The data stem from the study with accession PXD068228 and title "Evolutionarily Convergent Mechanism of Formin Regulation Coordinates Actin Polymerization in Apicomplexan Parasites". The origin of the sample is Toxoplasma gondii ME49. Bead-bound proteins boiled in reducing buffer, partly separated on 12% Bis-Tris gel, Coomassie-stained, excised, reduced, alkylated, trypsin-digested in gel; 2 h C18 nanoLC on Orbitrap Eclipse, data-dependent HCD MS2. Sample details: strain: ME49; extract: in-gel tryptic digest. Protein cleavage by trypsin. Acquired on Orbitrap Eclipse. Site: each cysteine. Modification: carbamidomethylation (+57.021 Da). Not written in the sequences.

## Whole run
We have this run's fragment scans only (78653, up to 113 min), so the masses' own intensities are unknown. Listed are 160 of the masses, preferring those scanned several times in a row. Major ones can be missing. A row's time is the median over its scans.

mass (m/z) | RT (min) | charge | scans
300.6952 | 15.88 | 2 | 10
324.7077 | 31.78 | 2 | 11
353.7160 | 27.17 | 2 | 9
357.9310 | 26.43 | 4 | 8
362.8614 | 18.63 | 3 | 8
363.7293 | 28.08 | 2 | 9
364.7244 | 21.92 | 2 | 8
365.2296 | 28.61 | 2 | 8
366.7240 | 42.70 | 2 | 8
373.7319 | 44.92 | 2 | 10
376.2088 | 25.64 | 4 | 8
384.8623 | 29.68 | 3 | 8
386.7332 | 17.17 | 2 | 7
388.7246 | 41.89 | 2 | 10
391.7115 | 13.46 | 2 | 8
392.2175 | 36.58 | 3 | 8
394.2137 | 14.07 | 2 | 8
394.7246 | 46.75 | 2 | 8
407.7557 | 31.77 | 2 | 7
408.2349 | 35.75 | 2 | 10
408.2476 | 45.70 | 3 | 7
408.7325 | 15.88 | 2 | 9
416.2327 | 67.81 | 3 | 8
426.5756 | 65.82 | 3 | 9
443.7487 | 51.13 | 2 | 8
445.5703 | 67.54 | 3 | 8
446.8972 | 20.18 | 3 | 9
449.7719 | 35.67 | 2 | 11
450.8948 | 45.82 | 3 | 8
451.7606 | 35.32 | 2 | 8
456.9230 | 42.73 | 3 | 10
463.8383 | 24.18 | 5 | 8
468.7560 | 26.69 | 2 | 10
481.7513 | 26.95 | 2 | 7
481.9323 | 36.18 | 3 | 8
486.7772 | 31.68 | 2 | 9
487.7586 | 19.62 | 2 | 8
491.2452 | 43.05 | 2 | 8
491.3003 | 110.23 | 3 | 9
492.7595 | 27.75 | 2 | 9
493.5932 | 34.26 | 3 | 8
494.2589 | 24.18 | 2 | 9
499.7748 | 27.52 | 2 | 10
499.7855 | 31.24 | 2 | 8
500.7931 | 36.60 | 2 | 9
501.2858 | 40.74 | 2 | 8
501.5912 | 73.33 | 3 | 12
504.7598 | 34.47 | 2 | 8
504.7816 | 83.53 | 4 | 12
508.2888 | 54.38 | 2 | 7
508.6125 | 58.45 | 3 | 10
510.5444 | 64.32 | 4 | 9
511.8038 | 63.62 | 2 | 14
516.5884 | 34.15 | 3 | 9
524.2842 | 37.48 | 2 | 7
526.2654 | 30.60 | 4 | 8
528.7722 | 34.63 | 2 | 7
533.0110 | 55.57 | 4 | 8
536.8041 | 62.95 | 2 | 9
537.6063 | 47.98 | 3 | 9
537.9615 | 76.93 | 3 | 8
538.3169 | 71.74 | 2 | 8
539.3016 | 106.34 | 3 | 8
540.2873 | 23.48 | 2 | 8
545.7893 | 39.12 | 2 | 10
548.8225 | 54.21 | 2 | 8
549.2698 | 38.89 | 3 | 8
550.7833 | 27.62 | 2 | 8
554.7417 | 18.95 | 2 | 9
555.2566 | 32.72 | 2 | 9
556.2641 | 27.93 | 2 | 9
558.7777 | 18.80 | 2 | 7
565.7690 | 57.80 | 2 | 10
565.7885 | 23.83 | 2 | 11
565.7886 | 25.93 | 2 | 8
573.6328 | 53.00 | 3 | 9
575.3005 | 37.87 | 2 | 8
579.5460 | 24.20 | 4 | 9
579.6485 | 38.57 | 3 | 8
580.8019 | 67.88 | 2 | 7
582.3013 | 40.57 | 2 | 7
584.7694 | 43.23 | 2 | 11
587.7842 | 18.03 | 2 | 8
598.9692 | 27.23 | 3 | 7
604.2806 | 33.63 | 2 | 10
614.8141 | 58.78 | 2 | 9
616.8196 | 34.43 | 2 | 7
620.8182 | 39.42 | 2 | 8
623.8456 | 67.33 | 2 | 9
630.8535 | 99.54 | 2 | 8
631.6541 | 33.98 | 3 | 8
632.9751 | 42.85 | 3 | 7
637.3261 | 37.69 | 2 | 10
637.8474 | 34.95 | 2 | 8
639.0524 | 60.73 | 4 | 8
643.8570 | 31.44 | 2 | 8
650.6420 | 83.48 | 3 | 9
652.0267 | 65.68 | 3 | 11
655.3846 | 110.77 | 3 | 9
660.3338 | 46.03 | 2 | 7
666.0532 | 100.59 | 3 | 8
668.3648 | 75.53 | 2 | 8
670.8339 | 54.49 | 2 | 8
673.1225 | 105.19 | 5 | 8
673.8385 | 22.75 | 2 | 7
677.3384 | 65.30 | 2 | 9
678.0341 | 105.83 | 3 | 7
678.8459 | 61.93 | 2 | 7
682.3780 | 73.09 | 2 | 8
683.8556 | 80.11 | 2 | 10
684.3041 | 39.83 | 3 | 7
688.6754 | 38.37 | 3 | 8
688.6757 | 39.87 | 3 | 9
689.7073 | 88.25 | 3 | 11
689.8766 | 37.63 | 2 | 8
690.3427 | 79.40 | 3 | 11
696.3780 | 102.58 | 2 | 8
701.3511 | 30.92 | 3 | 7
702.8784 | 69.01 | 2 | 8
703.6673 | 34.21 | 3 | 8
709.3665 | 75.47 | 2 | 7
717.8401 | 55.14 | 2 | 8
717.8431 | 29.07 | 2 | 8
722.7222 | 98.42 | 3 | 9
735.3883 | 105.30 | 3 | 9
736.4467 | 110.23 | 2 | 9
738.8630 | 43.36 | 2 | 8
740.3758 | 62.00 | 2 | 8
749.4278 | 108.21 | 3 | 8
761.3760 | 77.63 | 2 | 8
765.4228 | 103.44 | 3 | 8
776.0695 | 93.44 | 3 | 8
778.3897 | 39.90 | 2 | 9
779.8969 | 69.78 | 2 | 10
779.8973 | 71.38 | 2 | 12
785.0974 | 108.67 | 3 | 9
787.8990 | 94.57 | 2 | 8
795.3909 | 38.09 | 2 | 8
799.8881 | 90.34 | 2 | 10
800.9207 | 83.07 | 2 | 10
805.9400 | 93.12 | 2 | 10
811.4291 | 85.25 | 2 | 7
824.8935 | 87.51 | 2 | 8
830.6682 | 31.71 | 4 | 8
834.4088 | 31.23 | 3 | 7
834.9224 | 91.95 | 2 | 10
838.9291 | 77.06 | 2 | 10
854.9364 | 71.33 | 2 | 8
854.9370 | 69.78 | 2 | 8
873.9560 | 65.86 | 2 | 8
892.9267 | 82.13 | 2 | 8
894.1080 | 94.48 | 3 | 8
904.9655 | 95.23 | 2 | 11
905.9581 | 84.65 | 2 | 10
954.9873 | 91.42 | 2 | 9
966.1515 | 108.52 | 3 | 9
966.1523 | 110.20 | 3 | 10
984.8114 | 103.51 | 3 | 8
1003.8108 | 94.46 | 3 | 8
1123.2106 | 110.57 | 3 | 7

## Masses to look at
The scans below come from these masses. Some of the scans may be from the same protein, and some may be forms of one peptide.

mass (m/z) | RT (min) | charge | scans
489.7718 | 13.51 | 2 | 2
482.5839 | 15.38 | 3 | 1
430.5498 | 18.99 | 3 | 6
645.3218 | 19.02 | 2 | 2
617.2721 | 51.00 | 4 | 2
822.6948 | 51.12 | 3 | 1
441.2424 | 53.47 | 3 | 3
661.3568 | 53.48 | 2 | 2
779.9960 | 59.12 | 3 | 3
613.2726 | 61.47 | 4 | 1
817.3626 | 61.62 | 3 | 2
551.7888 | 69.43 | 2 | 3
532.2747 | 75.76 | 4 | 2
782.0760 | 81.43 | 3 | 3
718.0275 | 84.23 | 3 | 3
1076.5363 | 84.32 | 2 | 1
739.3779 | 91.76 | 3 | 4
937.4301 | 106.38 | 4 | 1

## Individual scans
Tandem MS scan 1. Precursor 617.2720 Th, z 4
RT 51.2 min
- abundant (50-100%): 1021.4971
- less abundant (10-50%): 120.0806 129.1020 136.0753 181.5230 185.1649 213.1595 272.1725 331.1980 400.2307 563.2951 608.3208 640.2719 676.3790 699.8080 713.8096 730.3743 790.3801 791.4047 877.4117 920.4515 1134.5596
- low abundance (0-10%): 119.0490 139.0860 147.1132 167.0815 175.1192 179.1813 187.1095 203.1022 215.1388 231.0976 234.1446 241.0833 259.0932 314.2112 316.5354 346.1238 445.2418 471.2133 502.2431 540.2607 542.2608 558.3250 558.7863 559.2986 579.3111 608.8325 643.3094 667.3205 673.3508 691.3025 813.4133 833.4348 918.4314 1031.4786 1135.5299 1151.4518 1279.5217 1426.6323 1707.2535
Call: KFKEEEEEDDFYM(ox)GDLNPSK
Certainty: firm
Runners-up: none close
Protein: Eukaryotic translation initiation factor 3 subunit G (TGME49_294670, A0A125YLN3)
Annotation: 147.11: y1, 234.14: y2, 331.20: y3, 445.24: y4, 558.33: y5, 673.35: y6, 730.37: y7, 877.41: y8, 791.40: b6, 920.45: b7, 1279.52: b10, 640.27: b10++, 713.81: b11++, 129.10: y1-H2O, 813.41: y8-CH4SO, 1031.48: b8-H2O, 120.08: imm(F), 136.08: imm(Y)

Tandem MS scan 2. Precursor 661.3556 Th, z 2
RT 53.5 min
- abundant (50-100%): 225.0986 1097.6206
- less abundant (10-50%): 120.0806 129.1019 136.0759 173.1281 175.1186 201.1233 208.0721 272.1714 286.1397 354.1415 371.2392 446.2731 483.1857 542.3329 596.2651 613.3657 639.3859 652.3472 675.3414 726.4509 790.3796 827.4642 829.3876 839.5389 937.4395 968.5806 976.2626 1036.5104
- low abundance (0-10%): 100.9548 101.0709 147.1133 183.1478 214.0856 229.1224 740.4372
Call: SHEEIIIEVPR
Certainty: good
Runners-up: none close
Protein: Eukaryotic translation initiation factor 3 subunit G (TGME49_294670, A0A125YLN3)
Annotation: 175.12: y1, 272.17: y2, 371.24: y3, 613.37: y5, 726.45: y6, 839.54: y7, 968.58: y8, 1097.62: y9, 225.10: b2, 354.14: b3, 483.19: b4, 596.27: b5, 652.35: prec-H2O++

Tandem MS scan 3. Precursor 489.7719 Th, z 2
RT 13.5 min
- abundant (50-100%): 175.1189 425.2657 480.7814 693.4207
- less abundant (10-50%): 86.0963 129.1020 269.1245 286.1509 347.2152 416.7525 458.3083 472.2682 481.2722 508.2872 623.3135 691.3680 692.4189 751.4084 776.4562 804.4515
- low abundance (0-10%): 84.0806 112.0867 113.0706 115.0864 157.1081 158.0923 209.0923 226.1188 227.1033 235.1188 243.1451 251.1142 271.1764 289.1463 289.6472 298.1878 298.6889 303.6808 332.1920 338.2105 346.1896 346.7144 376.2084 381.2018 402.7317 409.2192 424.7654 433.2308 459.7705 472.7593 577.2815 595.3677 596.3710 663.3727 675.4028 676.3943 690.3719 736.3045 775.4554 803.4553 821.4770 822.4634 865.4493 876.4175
Call: INKDVYAR
Certainty: firm
Runners-up: none close
Protein: Eukaryotic translation initiation factor 3 subunit G (TGME49_294670, A0A125YLN3)
Annotation: 175.12: y1, 409.22: y3, 508.29: y4, 623.31: y5, 751.41: y6, 376.21: y6++, 865.45: y7, 433.23: y7++, 157.11: y1-H2O, 158.09: y1-NH3, 84.08: imm(K-NH3), 86.10: imm(L/I), 112.09: imm(R-NH3)
Probable second peptide in the scan: ERPHGILR [z=2] - 286.15: b2, 458.31: y4, 577.28: b5, 595.37: y5, 690.37: b6, 692.42: y6, 803.46: b7

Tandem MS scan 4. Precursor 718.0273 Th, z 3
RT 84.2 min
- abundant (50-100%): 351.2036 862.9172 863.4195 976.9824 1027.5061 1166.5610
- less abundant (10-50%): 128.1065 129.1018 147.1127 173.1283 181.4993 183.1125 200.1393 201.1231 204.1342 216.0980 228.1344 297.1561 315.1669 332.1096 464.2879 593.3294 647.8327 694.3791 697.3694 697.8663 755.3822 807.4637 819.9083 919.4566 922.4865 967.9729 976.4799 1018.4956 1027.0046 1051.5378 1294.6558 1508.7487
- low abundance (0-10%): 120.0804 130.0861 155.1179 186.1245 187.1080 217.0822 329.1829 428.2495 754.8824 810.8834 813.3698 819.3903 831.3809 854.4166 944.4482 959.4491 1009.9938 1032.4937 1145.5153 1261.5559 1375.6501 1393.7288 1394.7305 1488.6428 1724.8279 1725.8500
Call: VTNLSEDVKDEDLTELFGK
Certainty: firm
Runners-up: none close
Protein: Eukaryotic translation initiation factor 3 subunit G (TGME49_294670, A0A125YLN3)
Annotation: 147.11: y1, 204.13: y2, 351.20: y3, 464.29: y4, 593.33: y5, 694.38: y6, 807.46: y7, 922.49: y8, 1051.54: y9, 1166.56: y10, 1294.66: y11, 647.83: y11++, 1393.73: y12, 697.37: y12++, 1508.75: y13, 754.88: y13++, 819.39: y14++, 1724.83: y15, 862.92: y15++, 919.46: y16++, 976.48: y17++, 1027.00: y18++, 201.12: b2, 315.17: b3, 428.25: b4, 129.10: y1-H2O, 130.09: y1-NH3, 186.12: y2-H2O, 187.11: y2-NH3, 810.88: y14-NH3++, 967.97: y17-NH3++, 1018.50: y18-NH3++, 183.11: b2-H2O, 297.16: b3-H2O, 173.13: a2, 200.14: int. NL-CO, 216.10: int. TN, 217.08: int. SE, 228.13: int. NL, 329.18: int. TNL, 332.11: int. SED, 120.08: imm(F), 697.87: y12++ iso1, 755.38: y13++ iso1, 863.42: y15++ iso1, 976.98: y17++ iso1, 1027.51: y18++ iso1, 1394.73: y12 iso1

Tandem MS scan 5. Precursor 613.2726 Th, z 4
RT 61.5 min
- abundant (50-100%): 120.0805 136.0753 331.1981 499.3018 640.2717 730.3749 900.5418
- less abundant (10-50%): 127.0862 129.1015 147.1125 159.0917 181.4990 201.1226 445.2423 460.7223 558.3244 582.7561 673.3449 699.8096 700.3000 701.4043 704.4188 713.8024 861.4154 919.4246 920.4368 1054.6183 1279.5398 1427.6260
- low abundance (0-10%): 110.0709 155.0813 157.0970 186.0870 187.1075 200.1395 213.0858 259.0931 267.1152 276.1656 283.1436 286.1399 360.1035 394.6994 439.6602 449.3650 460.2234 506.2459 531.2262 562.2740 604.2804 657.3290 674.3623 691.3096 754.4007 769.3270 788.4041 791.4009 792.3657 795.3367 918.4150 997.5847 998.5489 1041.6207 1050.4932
Against scan 1, this peptide measures about 16.00 Da lighter. Shared peaks include that scan's b10++, b11++, y1, y3, y4, y5, y6 and y7. Moved by the same mass: that scan's y8 to 861.42.
Call: KFKEEEEEDDFYMGDLNPSK
Certainty: firm
Runners-up: none close
Protein: Eukaryotic translation initiation factor 3 subunit G (TGME49_294670, A0A125YLN3)
Annotation: 147.11: y1, 331.20: y3, 445.24: y4, 558.32: y5, 673.34: y6, 730.37: y7, 861.42: y8, 791.40: b6, 920.44: b7, 460.72: b7++, 582.76: b9++, 1279.54: b10, 640.27: b10++, 713.80: b11++, 795.34: b12++, 129.10: y1-H2O, 157.10: y3-H2O++, 259.09: int. EE, 286.14: int. GDL, 360.10: int. EDD, 120.08: imm(F), 136.08: imm(Y)

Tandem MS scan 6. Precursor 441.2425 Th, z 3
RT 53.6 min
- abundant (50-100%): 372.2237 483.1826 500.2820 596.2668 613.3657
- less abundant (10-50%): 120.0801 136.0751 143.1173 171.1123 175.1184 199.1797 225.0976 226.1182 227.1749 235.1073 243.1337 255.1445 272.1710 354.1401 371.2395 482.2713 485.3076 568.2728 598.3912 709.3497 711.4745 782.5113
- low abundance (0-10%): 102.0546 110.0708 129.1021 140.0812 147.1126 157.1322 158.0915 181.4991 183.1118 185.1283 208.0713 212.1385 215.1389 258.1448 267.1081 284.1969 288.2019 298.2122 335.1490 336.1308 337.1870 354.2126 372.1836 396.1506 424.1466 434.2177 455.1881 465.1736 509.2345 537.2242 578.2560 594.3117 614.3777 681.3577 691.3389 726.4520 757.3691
Same neutral mass as scan 2, in a different charge state and at about the same time. Recurring here: scan 2's b3, b4, b5, y1, y2, y3, y5 and y6.
Call: SHEEIIIEVPR
Certainty: firm
Runners-up: none close
Protein: Eukaryotic translation initiation factor 3 subunit G (TGME49_294670, A0A125YLN3)
Annotation: 175.12: y1, 272.17: y2, 371.24: y3, 500.28: y4, 613.37: y5, 726.45: y6, 225.10: b2, 354.14: b3, 483.18: b4, 596.27: b5, 709.35: b6, 158.09: y1-NH3, 255.14: y2-NH3, 354.21: y3-NH3, 482.27: y4-H2O, 336.13: b3-H2O, 465.17: b4-H2O, 578.26: b5-H2O, 691.34: b6-H2O, 455.19: a4, 568.27: a5, 681.36: a6, 199.18: int. II-CO, 215.14: int. EI-CO, 227.17: int. II, 243.13: int. EI, 267.11: int. HE, 396.15: int. HEE, 509.23: int. HEEI, 102.05: imm(E), 110.07: imm(H)
Probable second peptide in the scan: VALLLPQK [z=2] - 147.11: y1, 171.11: b2, 284.20: b3, 372.22: y3, 485.31: y4, 598.39: y5, 711.47: y6, 782.51: y7

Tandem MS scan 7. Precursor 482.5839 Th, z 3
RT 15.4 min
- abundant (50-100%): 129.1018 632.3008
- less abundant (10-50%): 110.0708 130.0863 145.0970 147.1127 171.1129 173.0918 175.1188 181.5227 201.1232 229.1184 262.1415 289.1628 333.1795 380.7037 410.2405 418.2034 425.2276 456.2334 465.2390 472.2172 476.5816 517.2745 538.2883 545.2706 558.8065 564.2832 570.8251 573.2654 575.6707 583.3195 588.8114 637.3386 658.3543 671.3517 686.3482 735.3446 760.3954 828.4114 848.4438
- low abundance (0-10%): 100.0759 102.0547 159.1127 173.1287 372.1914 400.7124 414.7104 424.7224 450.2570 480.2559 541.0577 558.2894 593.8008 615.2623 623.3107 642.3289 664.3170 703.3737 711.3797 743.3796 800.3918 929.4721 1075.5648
Call: REGETLKDVENR
Certainty: firm
Runners-up: none close
Protein: Eukaryotic translation initiation factor 3 subunit G (TGME49_294670, A0A125YLN3)
Annotation: 175.12: y1, 289.16: y2, 418.20: y3, 517.27: y4, 632.30: y5, 760.40: y6, 380.70: y6++, 472.22: b4, 573.27: b5, 686.35: b6, 929.47: b8, 465.24: b8++, 372.19: y6-NH3++, 456.23: b8-H2O++, 545.27: a5, 658.35: a6, 476.58: prec-H2O+++, 102.05: imm(E)

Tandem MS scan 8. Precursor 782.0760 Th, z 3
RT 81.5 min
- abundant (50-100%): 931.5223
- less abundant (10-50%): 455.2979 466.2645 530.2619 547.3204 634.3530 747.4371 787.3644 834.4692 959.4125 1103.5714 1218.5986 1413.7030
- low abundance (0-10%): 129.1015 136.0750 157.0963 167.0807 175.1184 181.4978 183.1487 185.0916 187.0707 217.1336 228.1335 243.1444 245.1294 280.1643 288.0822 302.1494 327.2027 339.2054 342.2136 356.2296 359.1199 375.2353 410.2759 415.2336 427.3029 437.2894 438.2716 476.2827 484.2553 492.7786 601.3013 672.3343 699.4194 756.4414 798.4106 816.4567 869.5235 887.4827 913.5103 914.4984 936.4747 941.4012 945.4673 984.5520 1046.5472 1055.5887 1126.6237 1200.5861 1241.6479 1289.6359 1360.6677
Call: KNIVPFGLDAADGDPSLSATTVR
Certainty: firm
Runners-up: none close
Protein: Eukaryotic translation initiation factor 3 subunit G (TGME49_294670, A0A125YLN3)
Annotation: 175.12: y1, 375.24: y3, 476.28: y4, 547.32: y5, 634.35: y6, 747.44: y7, 834.47: y8, 931.52: y9, 466.26: y9++, 1046.55: y10, 1103.57: y11, 1218.60: y12, 1289.64: y13, 1360.67: y14, 945.47: y19++, 243.14: b2, 356.23: b3, 455.30: b4, 699.42: b6, 756.44: b7, 869.52: b8, 984.55: b9, 492.78: b9++, 1055.59: b10, 1126.62: b11, 1241.65: b12, 1413.70: b14, 816.46: y8-H2O, 913.51: y9-H2O, 914.50: y9-NH3, 1200.59: y12-H2O, 339.21: b3-NH3, 437.29: b4-H2O, 438.27: b4-NH3, 427.30: a4, 157.10: int. PS-CO, 167.08: int. PS-H2O, 185.09: int. PS, 187.07: int. DA, 217.13: int. PF-CO, 228.13: int. NI, 245.13: int. PF, 288.08: int. DGD, 302.15: int. PFG, 327.20: int. NIV, 359.12: int. ADGD, 415.23: int. PFGL, 530.26: int. PFGLD, 601.30: int. PFGLDA

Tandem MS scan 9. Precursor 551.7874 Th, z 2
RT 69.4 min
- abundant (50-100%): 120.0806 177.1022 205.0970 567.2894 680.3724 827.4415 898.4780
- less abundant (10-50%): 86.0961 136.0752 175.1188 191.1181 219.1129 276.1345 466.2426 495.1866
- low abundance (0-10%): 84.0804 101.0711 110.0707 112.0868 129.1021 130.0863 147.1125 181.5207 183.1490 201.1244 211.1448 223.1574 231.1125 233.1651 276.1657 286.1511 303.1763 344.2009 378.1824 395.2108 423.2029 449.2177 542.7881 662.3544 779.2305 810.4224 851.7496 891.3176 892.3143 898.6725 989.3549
Call: GFAFITYQR
Certainty: firm
Runners-up: none close
Protein: Eukaryotic translation initiation factor 3 subunit G (TGME49_294670, A0A125YLN3)
Annotation: 175.12: y1, 303.18: y2, 466.24: y3, 567.29: y4, 680.37: y5, 827.44: y6, 898.48: y7, 205.10: b2, 276.13: b3, 423.20: b4, 286.15: y2-NH3, 449.22: y3-NH3, 810.42: y6-NH3, 177.10: a2, 395.21: a4, 542.79: prec-H2O++, 191.12: int. FA-CO, 219.11: int. FA, 86.10: imm(L/I), 101.07: imm(Q), 112.09: imm(R-NH3), 120.08: imm(F), 136.08: imm(Y)

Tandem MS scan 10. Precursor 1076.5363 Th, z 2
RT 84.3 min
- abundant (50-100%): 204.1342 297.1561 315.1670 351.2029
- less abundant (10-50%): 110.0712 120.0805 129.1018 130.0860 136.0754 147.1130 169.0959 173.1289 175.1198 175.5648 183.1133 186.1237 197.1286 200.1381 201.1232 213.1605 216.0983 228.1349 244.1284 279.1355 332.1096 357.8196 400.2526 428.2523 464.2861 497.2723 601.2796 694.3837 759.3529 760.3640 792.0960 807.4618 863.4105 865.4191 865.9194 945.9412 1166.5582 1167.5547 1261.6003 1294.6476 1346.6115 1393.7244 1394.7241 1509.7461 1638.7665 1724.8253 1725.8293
The same neutral mass as scan 4, in a different charge state and at about the same time. Recurring here: scan 4's y3, y4, y6, y7, y10, y11, y12 and y15.
Call: VTNLSEDVKDEDLTELFGK
Certainty: firm
Runners-up: none close
Protein: Eukaryotic translation initiation factor 3 subunit G (TGME49_294670, A0A125YLN3)
Annotation: 147.11: y1, 204.13: y2, 351.20: y3, 464.29: y4, 694.38: y6, 807.46: y7, 1166.56: y10, 1294.65: y11, 1393.72: y12, 1724.83: y15, 201.12: b2, 315.17: b3, 428.25: b4, 759.35: b7, 129.10: y1-H2O, 130.09: y1-NH3, 186.12: y2-H2O, 183.11: b2-H2O, 297.16: b3-H2O, 497.27: b5-H2O, 173.13: a2, 400.25: a4, 200.14: int. NL-CO, 216.10: int. TN, 228.13: int. NL, 244.13: int. KD, 332.11: int. SED, 120.08: imm(F), 1167.55: y10 iso1, 1394.72: y12 iso1

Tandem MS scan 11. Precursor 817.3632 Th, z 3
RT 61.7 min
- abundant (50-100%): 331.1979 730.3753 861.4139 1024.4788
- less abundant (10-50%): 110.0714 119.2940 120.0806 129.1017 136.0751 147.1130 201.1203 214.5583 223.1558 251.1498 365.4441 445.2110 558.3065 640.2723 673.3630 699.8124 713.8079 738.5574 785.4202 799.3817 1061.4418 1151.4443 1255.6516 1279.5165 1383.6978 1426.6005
The same neutral mass as scan 5, at another charge and at about the same time. Recurring here: that scan's b10++, b11++, y1, y3, y7 and y8.
Call: KFKEEEEEDDFYMGDLNPSK
Certainty: good
Runners-up: none close
Protein: Eukaryotic translation initiation factor 3 subunit G (TGME49_294670, A0A125YLN3)
Annotation: 147.11: y1, 331.20: y3, 730.38: y7, 861.41: y8, 1024.48: y9, 640.27: b10++, 1426.60: b11, 713.81: b11++, 129.10: y1-H2O, 120.08: imm(F), 136.08: imm(Y)

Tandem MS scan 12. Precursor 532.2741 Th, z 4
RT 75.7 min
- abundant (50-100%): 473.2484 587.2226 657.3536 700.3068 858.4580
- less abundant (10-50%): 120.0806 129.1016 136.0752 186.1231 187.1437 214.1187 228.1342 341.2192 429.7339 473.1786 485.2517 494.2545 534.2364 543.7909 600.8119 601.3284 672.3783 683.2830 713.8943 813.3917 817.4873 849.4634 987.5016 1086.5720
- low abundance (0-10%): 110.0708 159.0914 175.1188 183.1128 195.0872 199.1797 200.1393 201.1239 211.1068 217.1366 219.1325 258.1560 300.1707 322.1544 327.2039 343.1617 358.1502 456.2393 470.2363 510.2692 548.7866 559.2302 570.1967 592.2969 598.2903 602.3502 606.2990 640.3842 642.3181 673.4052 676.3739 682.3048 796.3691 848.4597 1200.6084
Call: HGYDNLLLNVEWAKPSNR
Certainty: firm
Runners-up: none close
Protein: Eukaryotic translation initiation factor 3 subunit G (TGME49_294670, A0A125YLN3)
Annotation: 175.12: y1, 473.25: y4, 672.38: y6, 858.46: y7, 429.73: y7++, 987.50: y8, 494.25: y8++, 1086.57: y9, 543.79: y9++, 1200.61: y10, 600.81: y10++, 657.35: y11++, 713.89: y12++, 195.09: b2, 358.15: b3, 473.18: b4, 587.22: b5, 700.31: b6, 813.39: b7, 485.25: y8-H2O++, 592.30: y10-NH3++, 570.20: b5-NH3, 683.28: b6-NH3, 796.37: b7-NH3, 559.23: a5, 186.12: int. NV-CO, 200.14: int. AK, 214.12: int. NV, 228.13: int. NL, 327.20: int. LNV, 341.22: int. NLL, 343.16: int. DNL, 110.07: imm(H), 136.08: imm(Y), 159.09: imm(W)

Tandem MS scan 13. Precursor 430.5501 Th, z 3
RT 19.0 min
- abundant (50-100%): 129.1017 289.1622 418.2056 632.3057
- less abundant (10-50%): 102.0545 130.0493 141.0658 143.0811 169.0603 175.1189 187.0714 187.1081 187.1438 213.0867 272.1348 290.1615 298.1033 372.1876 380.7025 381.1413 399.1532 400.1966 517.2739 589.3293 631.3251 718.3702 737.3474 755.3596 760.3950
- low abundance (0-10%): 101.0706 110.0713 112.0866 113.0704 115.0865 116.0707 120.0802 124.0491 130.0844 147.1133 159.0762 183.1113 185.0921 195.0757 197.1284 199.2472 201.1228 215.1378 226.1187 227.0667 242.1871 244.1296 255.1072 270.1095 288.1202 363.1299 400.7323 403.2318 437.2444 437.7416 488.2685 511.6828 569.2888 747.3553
Relative to scan 7, this peptide measures about 156.10 Da lighter. Recurring here: scan 7's y1, y2, y3, y4, y5, y6 and y6++.
Call: EGETLKDVENR
Certainty: firm
Runners-up: none close
Protein: Eukaryotic translation initiation factor 3 subunit G (TGME49_294670, A0A125YLN3)
Annotation: 175.12: y1, 289.16: y2, 418.21: y3, 517.27: y4, 632.31: y5, 760.40: y6, 380.70: y6++, 437.24: y7++, 187.07: b2, 272.13: y2-NH3, 400.20: y3-H2O, 372.19: y6-NH3++, 169.06: b2-H2O, 298.10: b3-H2O, 399.15: b4-H2O, 755.36: b7-H2O, 102.05: a1, 159.08: a2, 288.12: a3, 187.14: int. TL-CO, 197.13: int. TL-H2O, 215.14: int. TL, 242.19: int. LK, 244.13: int. KD, 112.09: imm(R-NH3)

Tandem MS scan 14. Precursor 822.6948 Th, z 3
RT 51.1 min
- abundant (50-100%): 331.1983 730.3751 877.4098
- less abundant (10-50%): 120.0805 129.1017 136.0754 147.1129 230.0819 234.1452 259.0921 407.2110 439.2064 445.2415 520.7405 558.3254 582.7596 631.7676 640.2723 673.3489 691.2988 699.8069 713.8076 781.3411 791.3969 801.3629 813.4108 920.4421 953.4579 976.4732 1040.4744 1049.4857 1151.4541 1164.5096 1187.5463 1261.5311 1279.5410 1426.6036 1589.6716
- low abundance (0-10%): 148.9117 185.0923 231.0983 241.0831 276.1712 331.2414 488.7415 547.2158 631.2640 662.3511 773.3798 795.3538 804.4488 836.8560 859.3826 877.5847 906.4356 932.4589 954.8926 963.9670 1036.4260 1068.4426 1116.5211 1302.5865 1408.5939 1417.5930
Same neutral mass as scan 1, at another charge and at about the same time. Recurring here: scan 1's y1, y2, y3, y4, y5, y6, y7 and y8.
Call: KFKEEEEEDDFYM(ox)GDLNPSK
Certainty: firm
Runners-up: none close
Protein: Eukaryotic translation initiation factor 3 subunit G (TGME49_294670, A0A125YLN3)
Annotation: 147.11: y1, 234.15: y2, 331.20: y3, 445.24: y4, 558.33: y5, 673.35: y6, 730.38: y7, 877.41: y8, 439.21: y8++, 1040.47: y9, 520.74: y9++, 1187.55: y10, 1302.59: y11, 1417.59: y12, 276.17: b2, 662.35: b5, 791.40: b6, 920.44: b7, 1049.49: b8, 1164.51: b9, 582.76: b9++, 1279.54: b10, 640.27: b10++, 1426.60: b11, 713.81: b11++, 1589.67: b12, 954.89: b15++, 1068.44: b17++, 129.10: y1-H2O, 813.41: y8-CH4SO, 407.21: y8-CH4SO++, 976.47: y9-CH4SO, 488.74: y9-CH4SO++, 773.38: b6-H2O, 1261.53: b10-H2O, 631.26: b10-H2O++, 1408.59: b11-H2O, 801.36: prec-CH4SO+++, 185.09: int. PS, 231.10: int. EE-CO, 241.08: int. EE-H2O, 259.09: int. EE, 120.08: imm(F), 136.08: imm(Y), 631.77: b10-H2O++ iso1

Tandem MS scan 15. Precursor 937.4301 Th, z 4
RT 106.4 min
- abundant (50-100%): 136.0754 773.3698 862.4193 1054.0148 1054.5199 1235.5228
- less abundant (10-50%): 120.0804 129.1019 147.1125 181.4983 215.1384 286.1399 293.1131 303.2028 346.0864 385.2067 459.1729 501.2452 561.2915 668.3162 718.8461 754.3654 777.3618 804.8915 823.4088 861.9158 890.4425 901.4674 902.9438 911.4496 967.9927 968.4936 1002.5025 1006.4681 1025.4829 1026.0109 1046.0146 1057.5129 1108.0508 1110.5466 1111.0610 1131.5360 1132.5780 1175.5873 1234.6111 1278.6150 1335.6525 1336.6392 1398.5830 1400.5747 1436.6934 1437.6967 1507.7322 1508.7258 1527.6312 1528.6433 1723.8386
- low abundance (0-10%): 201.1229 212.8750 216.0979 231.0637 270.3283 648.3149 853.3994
Call: KWADFELDDDYELGDLVNTATGFETKPDEEGVK
Certainty: good
Runners-up: none close
Protein: Eukaryotic translation initiation factor 3 subunit G (TGME49_294670, A0A125YLN3)
Annotation: 147.11: y1, 303.20: y3, 561.29: y5, 773.37: y7, 901.47: y8, 1002.50: y9, 1131.54: y10, 1278.62: y11, 1335.65: y12, 668.32: y12++, 1436.69: y13, 718.85: y13++, 1507.73: y14, 754.37: y14++, 804.89: y15++, 861.92: y16++, 911.45: y17++, 967.99: y18++, 1054.01: y20++, 1110.55: y21++, 501.25: b4, 648.31: b5, 777.36: b6, 890.44: b7, 1235.52: b10, 1398.58: b11, 1527.63: b12, 129.10: y1-H2O, 853.40: y16-NH3++, 902.94: y17-NH3++, 216.10: int. NT, 231.06: int. DD, 286.14: int. LGD, 293.11: int. YE, 346.09: int. DDD, 385.21: int. GDLV, 459.17: int. LDDD, 120.08: imm(F), 136.08: imm(Y), 862.42: y16++ iso1, 968.49: y18++ iso1, 1054.52: y20++ iso1, 1437.70: y13 iso1, 1508.73: y14 iso1, 1528.64: b12 iso1

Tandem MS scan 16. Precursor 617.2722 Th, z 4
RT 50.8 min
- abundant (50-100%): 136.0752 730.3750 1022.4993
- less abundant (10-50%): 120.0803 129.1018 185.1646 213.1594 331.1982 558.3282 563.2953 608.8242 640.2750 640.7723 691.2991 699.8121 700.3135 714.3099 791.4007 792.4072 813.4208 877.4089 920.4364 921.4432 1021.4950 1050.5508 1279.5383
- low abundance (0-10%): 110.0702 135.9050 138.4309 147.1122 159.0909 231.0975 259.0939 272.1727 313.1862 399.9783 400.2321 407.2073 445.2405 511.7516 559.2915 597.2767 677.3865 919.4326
Same precursor as scan 1 and at about the same time. Recurring here: that scan's b10, b10++, y1, y3, y4, y5, y7 and y8.
Call: KFKEEEEEDDFYM(ox)GDLNPSK
Certainty: good
Runners-up: none close
Protein: Eukaryotic translation initiation factor 3 subunit G (TGME49_294670, A0A125YLN3)
Annotation: 147.11: y1, 331.20: y3, 445.24: y4, 558.33: y5, 730.38: y7, 877.41: y8, 791.40: b6, 920.44: b7, 1279.54: b10, 640.28: b10++, 129.10: y1-H2O, 313.19: y3-H2O, 231.10: int. EE-CO, 259.09: int. EE, 120.08: imm(F), 136.08: imm(Y), 640.77: b10++ iso1, 792.41: b6 iso1

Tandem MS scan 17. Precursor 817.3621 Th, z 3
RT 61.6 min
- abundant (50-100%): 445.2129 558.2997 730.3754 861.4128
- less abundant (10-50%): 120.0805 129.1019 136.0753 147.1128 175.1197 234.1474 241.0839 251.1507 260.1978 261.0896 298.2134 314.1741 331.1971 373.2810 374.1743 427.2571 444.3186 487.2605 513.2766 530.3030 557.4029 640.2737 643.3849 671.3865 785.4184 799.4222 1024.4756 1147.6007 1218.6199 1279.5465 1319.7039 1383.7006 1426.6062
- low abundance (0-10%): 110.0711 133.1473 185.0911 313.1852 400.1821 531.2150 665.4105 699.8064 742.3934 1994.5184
Same neutral mass as scan 5, at another charge and at about the same time. The peaks in common include scan 5's b10, b10++, y1, y3, y7 and y8.
Call: KFKEEEEEDDFYMGDLNPSK
Certainty: good
Runners-up: none close
Protein: Eukaryotic translation initiation factor 3 subunit G (TGME49_294670, A0A125YLN3)
Annotation: 147.11: y1, 234.15: y2, 331.20: y3, 730.38: y7, 861.41: y8, 1024.48: y9, 1279.55: b10, 640.27: b10++, 1426.61: b11, 129.10: y1-H2O, 313.19: y3-H2O, 314.17: y3-NH3, 400.18: int. GDLN, 120.08: imm(F), 136.08: imm(Y)

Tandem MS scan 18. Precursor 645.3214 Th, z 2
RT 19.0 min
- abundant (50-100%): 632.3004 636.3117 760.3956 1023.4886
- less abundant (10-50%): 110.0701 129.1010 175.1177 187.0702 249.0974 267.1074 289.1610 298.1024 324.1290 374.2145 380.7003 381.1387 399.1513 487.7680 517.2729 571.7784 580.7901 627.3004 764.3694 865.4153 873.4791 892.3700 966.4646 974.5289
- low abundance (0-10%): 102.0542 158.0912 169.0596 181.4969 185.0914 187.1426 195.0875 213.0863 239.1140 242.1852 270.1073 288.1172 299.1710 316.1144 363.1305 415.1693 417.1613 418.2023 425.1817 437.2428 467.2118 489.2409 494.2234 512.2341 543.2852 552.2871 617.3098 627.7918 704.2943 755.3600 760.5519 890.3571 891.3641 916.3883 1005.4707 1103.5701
The same neutral mass as scan 13, in a different charge state and at about the same time. Recurring here: scan 13's y1, y2, y3, y4, y5, y6, y6++ and y7++.
Call: EGETLKDVENR
Certainty: firm
Runners-up: none close
Protein: Eukaryotic translation initiation factor 3 subunit G (TGME49_294670, A0A125YLN3)
Annotation: 175.12: y1, 289.16: y2, 418.20: y3, 517.27: y4, 632.30: y5, 760.40: y6, 380.70: y6++, 873.48: y7, 437.24: y7++, 974.53: y8, 487.77: y8++, 1103.57: y9, 552.29: y9++, 187.07: b2, 316.11: b3, 417.16: b4, 158.09: y1-NH3, 543.29: y9-H2O++, 169.06: b2-H2O, 298.10: b3-H2O, 399.15: b4-H2O, 512.23: b5-H2O, 755.36: b7-H2O, 102.05: a1, 288.12: a3, 636.31: prec-H2O++, 242.19: int. LK

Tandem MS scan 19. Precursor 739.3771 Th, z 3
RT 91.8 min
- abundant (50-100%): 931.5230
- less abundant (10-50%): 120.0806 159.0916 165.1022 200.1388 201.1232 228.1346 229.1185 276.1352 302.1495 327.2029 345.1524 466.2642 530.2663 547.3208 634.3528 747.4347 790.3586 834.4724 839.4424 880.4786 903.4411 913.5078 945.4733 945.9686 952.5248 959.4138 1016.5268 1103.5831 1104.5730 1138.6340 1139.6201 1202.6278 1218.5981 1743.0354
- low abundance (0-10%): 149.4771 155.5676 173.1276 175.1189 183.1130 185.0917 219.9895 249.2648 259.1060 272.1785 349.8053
Relative to scan 8, the neutral mass is about 128.10 Da lighter. Recurring here: scan 8's y5, y6, y7, y8, y9, y9++, y12 and y19++. Moved by the same mass: scan 8's b3 to 228.13 (b2 here), b4 to 327.20 (b3 here).
Call: NIVPFGLDAADGDPSLSATTVR
Certainty: good
Runners-up: none close
Protein: Eukaryotic translation initiation factor 3 subunit G (TGME49_294670, A0A125YLN3)
Annotation: 175.12: y1, 547.32: y5, 634.35: y6, 747.43: y7, 834.47: y8, 931.52: y9, 466.26: y9++, 1218.60: y12, 945.47: y19++, 228.13: b2, 327.20: b3, 913.51: y9-H2O, 200.14: a2, 173.13: int. SL-CO, 183.11: int. SL-H2O, 185.09: int. PS, 201.12: int. SL, 229.12: int. LD, 302.15: int. PFG, 120.08: imm(F), 945.97: y19++ iso1

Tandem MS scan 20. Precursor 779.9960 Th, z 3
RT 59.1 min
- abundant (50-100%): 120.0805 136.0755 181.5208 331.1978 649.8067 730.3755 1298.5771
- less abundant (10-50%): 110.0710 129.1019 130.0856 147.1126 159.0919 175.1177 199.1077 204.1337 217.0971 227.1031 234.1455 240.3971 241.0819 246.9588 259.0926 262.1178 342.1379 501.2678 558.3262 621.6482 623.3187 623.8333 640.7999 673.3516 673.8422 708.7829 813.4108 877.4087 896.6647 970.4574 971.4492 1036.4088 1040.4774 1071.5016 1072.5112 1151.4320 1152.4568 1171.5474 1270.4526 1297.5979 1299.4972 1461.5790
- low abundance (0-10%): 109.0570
Against scan 1, this peptide measures about 128.09 Da lighter. Recurring here: scan 1's y1, y2, y3, y5, y6, y7 and y8. Moved by the same mass: that scan's b10 to 1151.43 (b9 here).
Call: FKEEEEEDDFYM(ox)GDLNPSK
Certainty: firm
Runners-up: none close
Protein: Eukaryotic translation initiation factor 3 subunit G (TGME49_294670, A0A125YLN3)
Annotation: 147.11: y1, 234.15: y2, 331.20: y3, 558.33: y5, 673.35: y6, 730.38: y7, 877.41: y8, 1040.48: y9, 1036.41: b8, 1151.43: b9, 1461.58: b11, 129.10: y1-H2O, 130.09: y1-NH3, 813.41: y8-CH4SO, 120.08: imm(F), 136.08: imm(Y)

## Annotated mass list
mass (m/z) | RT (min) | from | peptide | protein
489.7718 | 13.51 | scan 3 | INKDVYAR | Eukaryotic translation initiation factor 3 subunit G (A0A125YLN3)
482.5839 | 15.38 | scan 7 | REGETLKDVENR | Eukaryotic translation initiation factor 3 subunit G (A0A125YLN3)
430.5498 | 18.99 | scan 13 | EGETLKDVENR | Eukaryotic translation initiation factor 3 subunit G (A0A125YLN3)
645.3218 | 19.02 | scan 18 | EGETLKDVENR | Eukaryotic translation initiation factor 3 subunit G (A0A125YLN3)
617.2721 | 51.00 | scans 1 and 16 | KFKEEEEEDDFYM(ox)GDLNPSK | Eukaryotic translation initiation factor 3 subunit G (A0A125YLN3)
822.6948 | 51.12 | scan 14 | KFKEEEEEDDFYM(ox)GDLNPSK | Eukaryotic translation initiation factor 3 subunit G (A0A125YLN3)
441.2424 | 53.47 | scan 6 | SHEEIIIEVPR | Eukaryotic translation initiation factor 3 subunit G (A0A125YLN3)
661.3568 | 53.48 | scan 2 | SHEEIIIEVPR | Eukaryotic translation initiation factor 3 subunit G (A0A125YLN3)
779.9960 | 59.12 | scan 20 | FKEEEEEDDFYM(ox)GDLNPSK | Eukaryotic translation initiation factor 3 subunit G (A0A125YLN3)
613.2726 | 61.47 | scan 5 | KFKEEEEEDDFYMGDLNPSK | Eukaryotic translation initiation factor 3 subunit G (A0A125YLN3)
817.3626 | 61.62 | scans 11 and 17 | KFKEEEEEDDFYMGDLNPSK | Eukaryotic translation initiation factor 3 subunit G (A0A125YLN3)
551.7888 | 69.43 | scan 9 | GFAFITYQR | Eukaryotic translation initiation factor 3 subunit G (A0A125YLN3)
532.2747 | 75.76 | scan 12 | HGYDNLLLNVEWAKPSNR | Eukaryotic translation initiation factor 3 subunit G (A0A125YLN3)
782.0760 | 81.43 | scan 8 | KNIVPFGLDAADGDPSLSATTVR | Eukaryotic translation initiation factor 3 subunit G (A0A125YLN3)
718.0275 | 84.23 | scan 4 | VTNLSEDVKDEDLTELFGK | Eukaryotic translation initiation factor 3 subunit G (A0A125YLN3)
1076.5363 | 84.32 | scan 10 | VTNLSEDVKDEDLTELFGK | Eukaryotic translation initiation factor 3 subunit G (A0A125YLN3)
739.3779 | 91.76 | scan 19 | NIVPFGLDAADGDPSLSATTVR | Eukaryotic translation initiation factor 3 subunit G (A0A125YLN3)
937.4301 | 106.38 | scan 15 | KWADFELDDDYELGDLVNTATGFETKPDEEGVK | Eukaryotic translation initiation factor 3 subunit G (A0A125YLN3)

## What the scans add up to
- Scans 1, 2, 3, 4, 5, 6, 7, 8, 9, 10, 11, 12, 13, 14, 15, 16, 17, 18, 19 and 20: 12 peptides of Eukaryotic translation initiation factor 3 subunit G (TGME49_294670, A0A125YLN3). These scans cover residues 6-38, 67-108, 114-133, 178-189, 198-216, 236-244 and 258-275 of its 277 residues.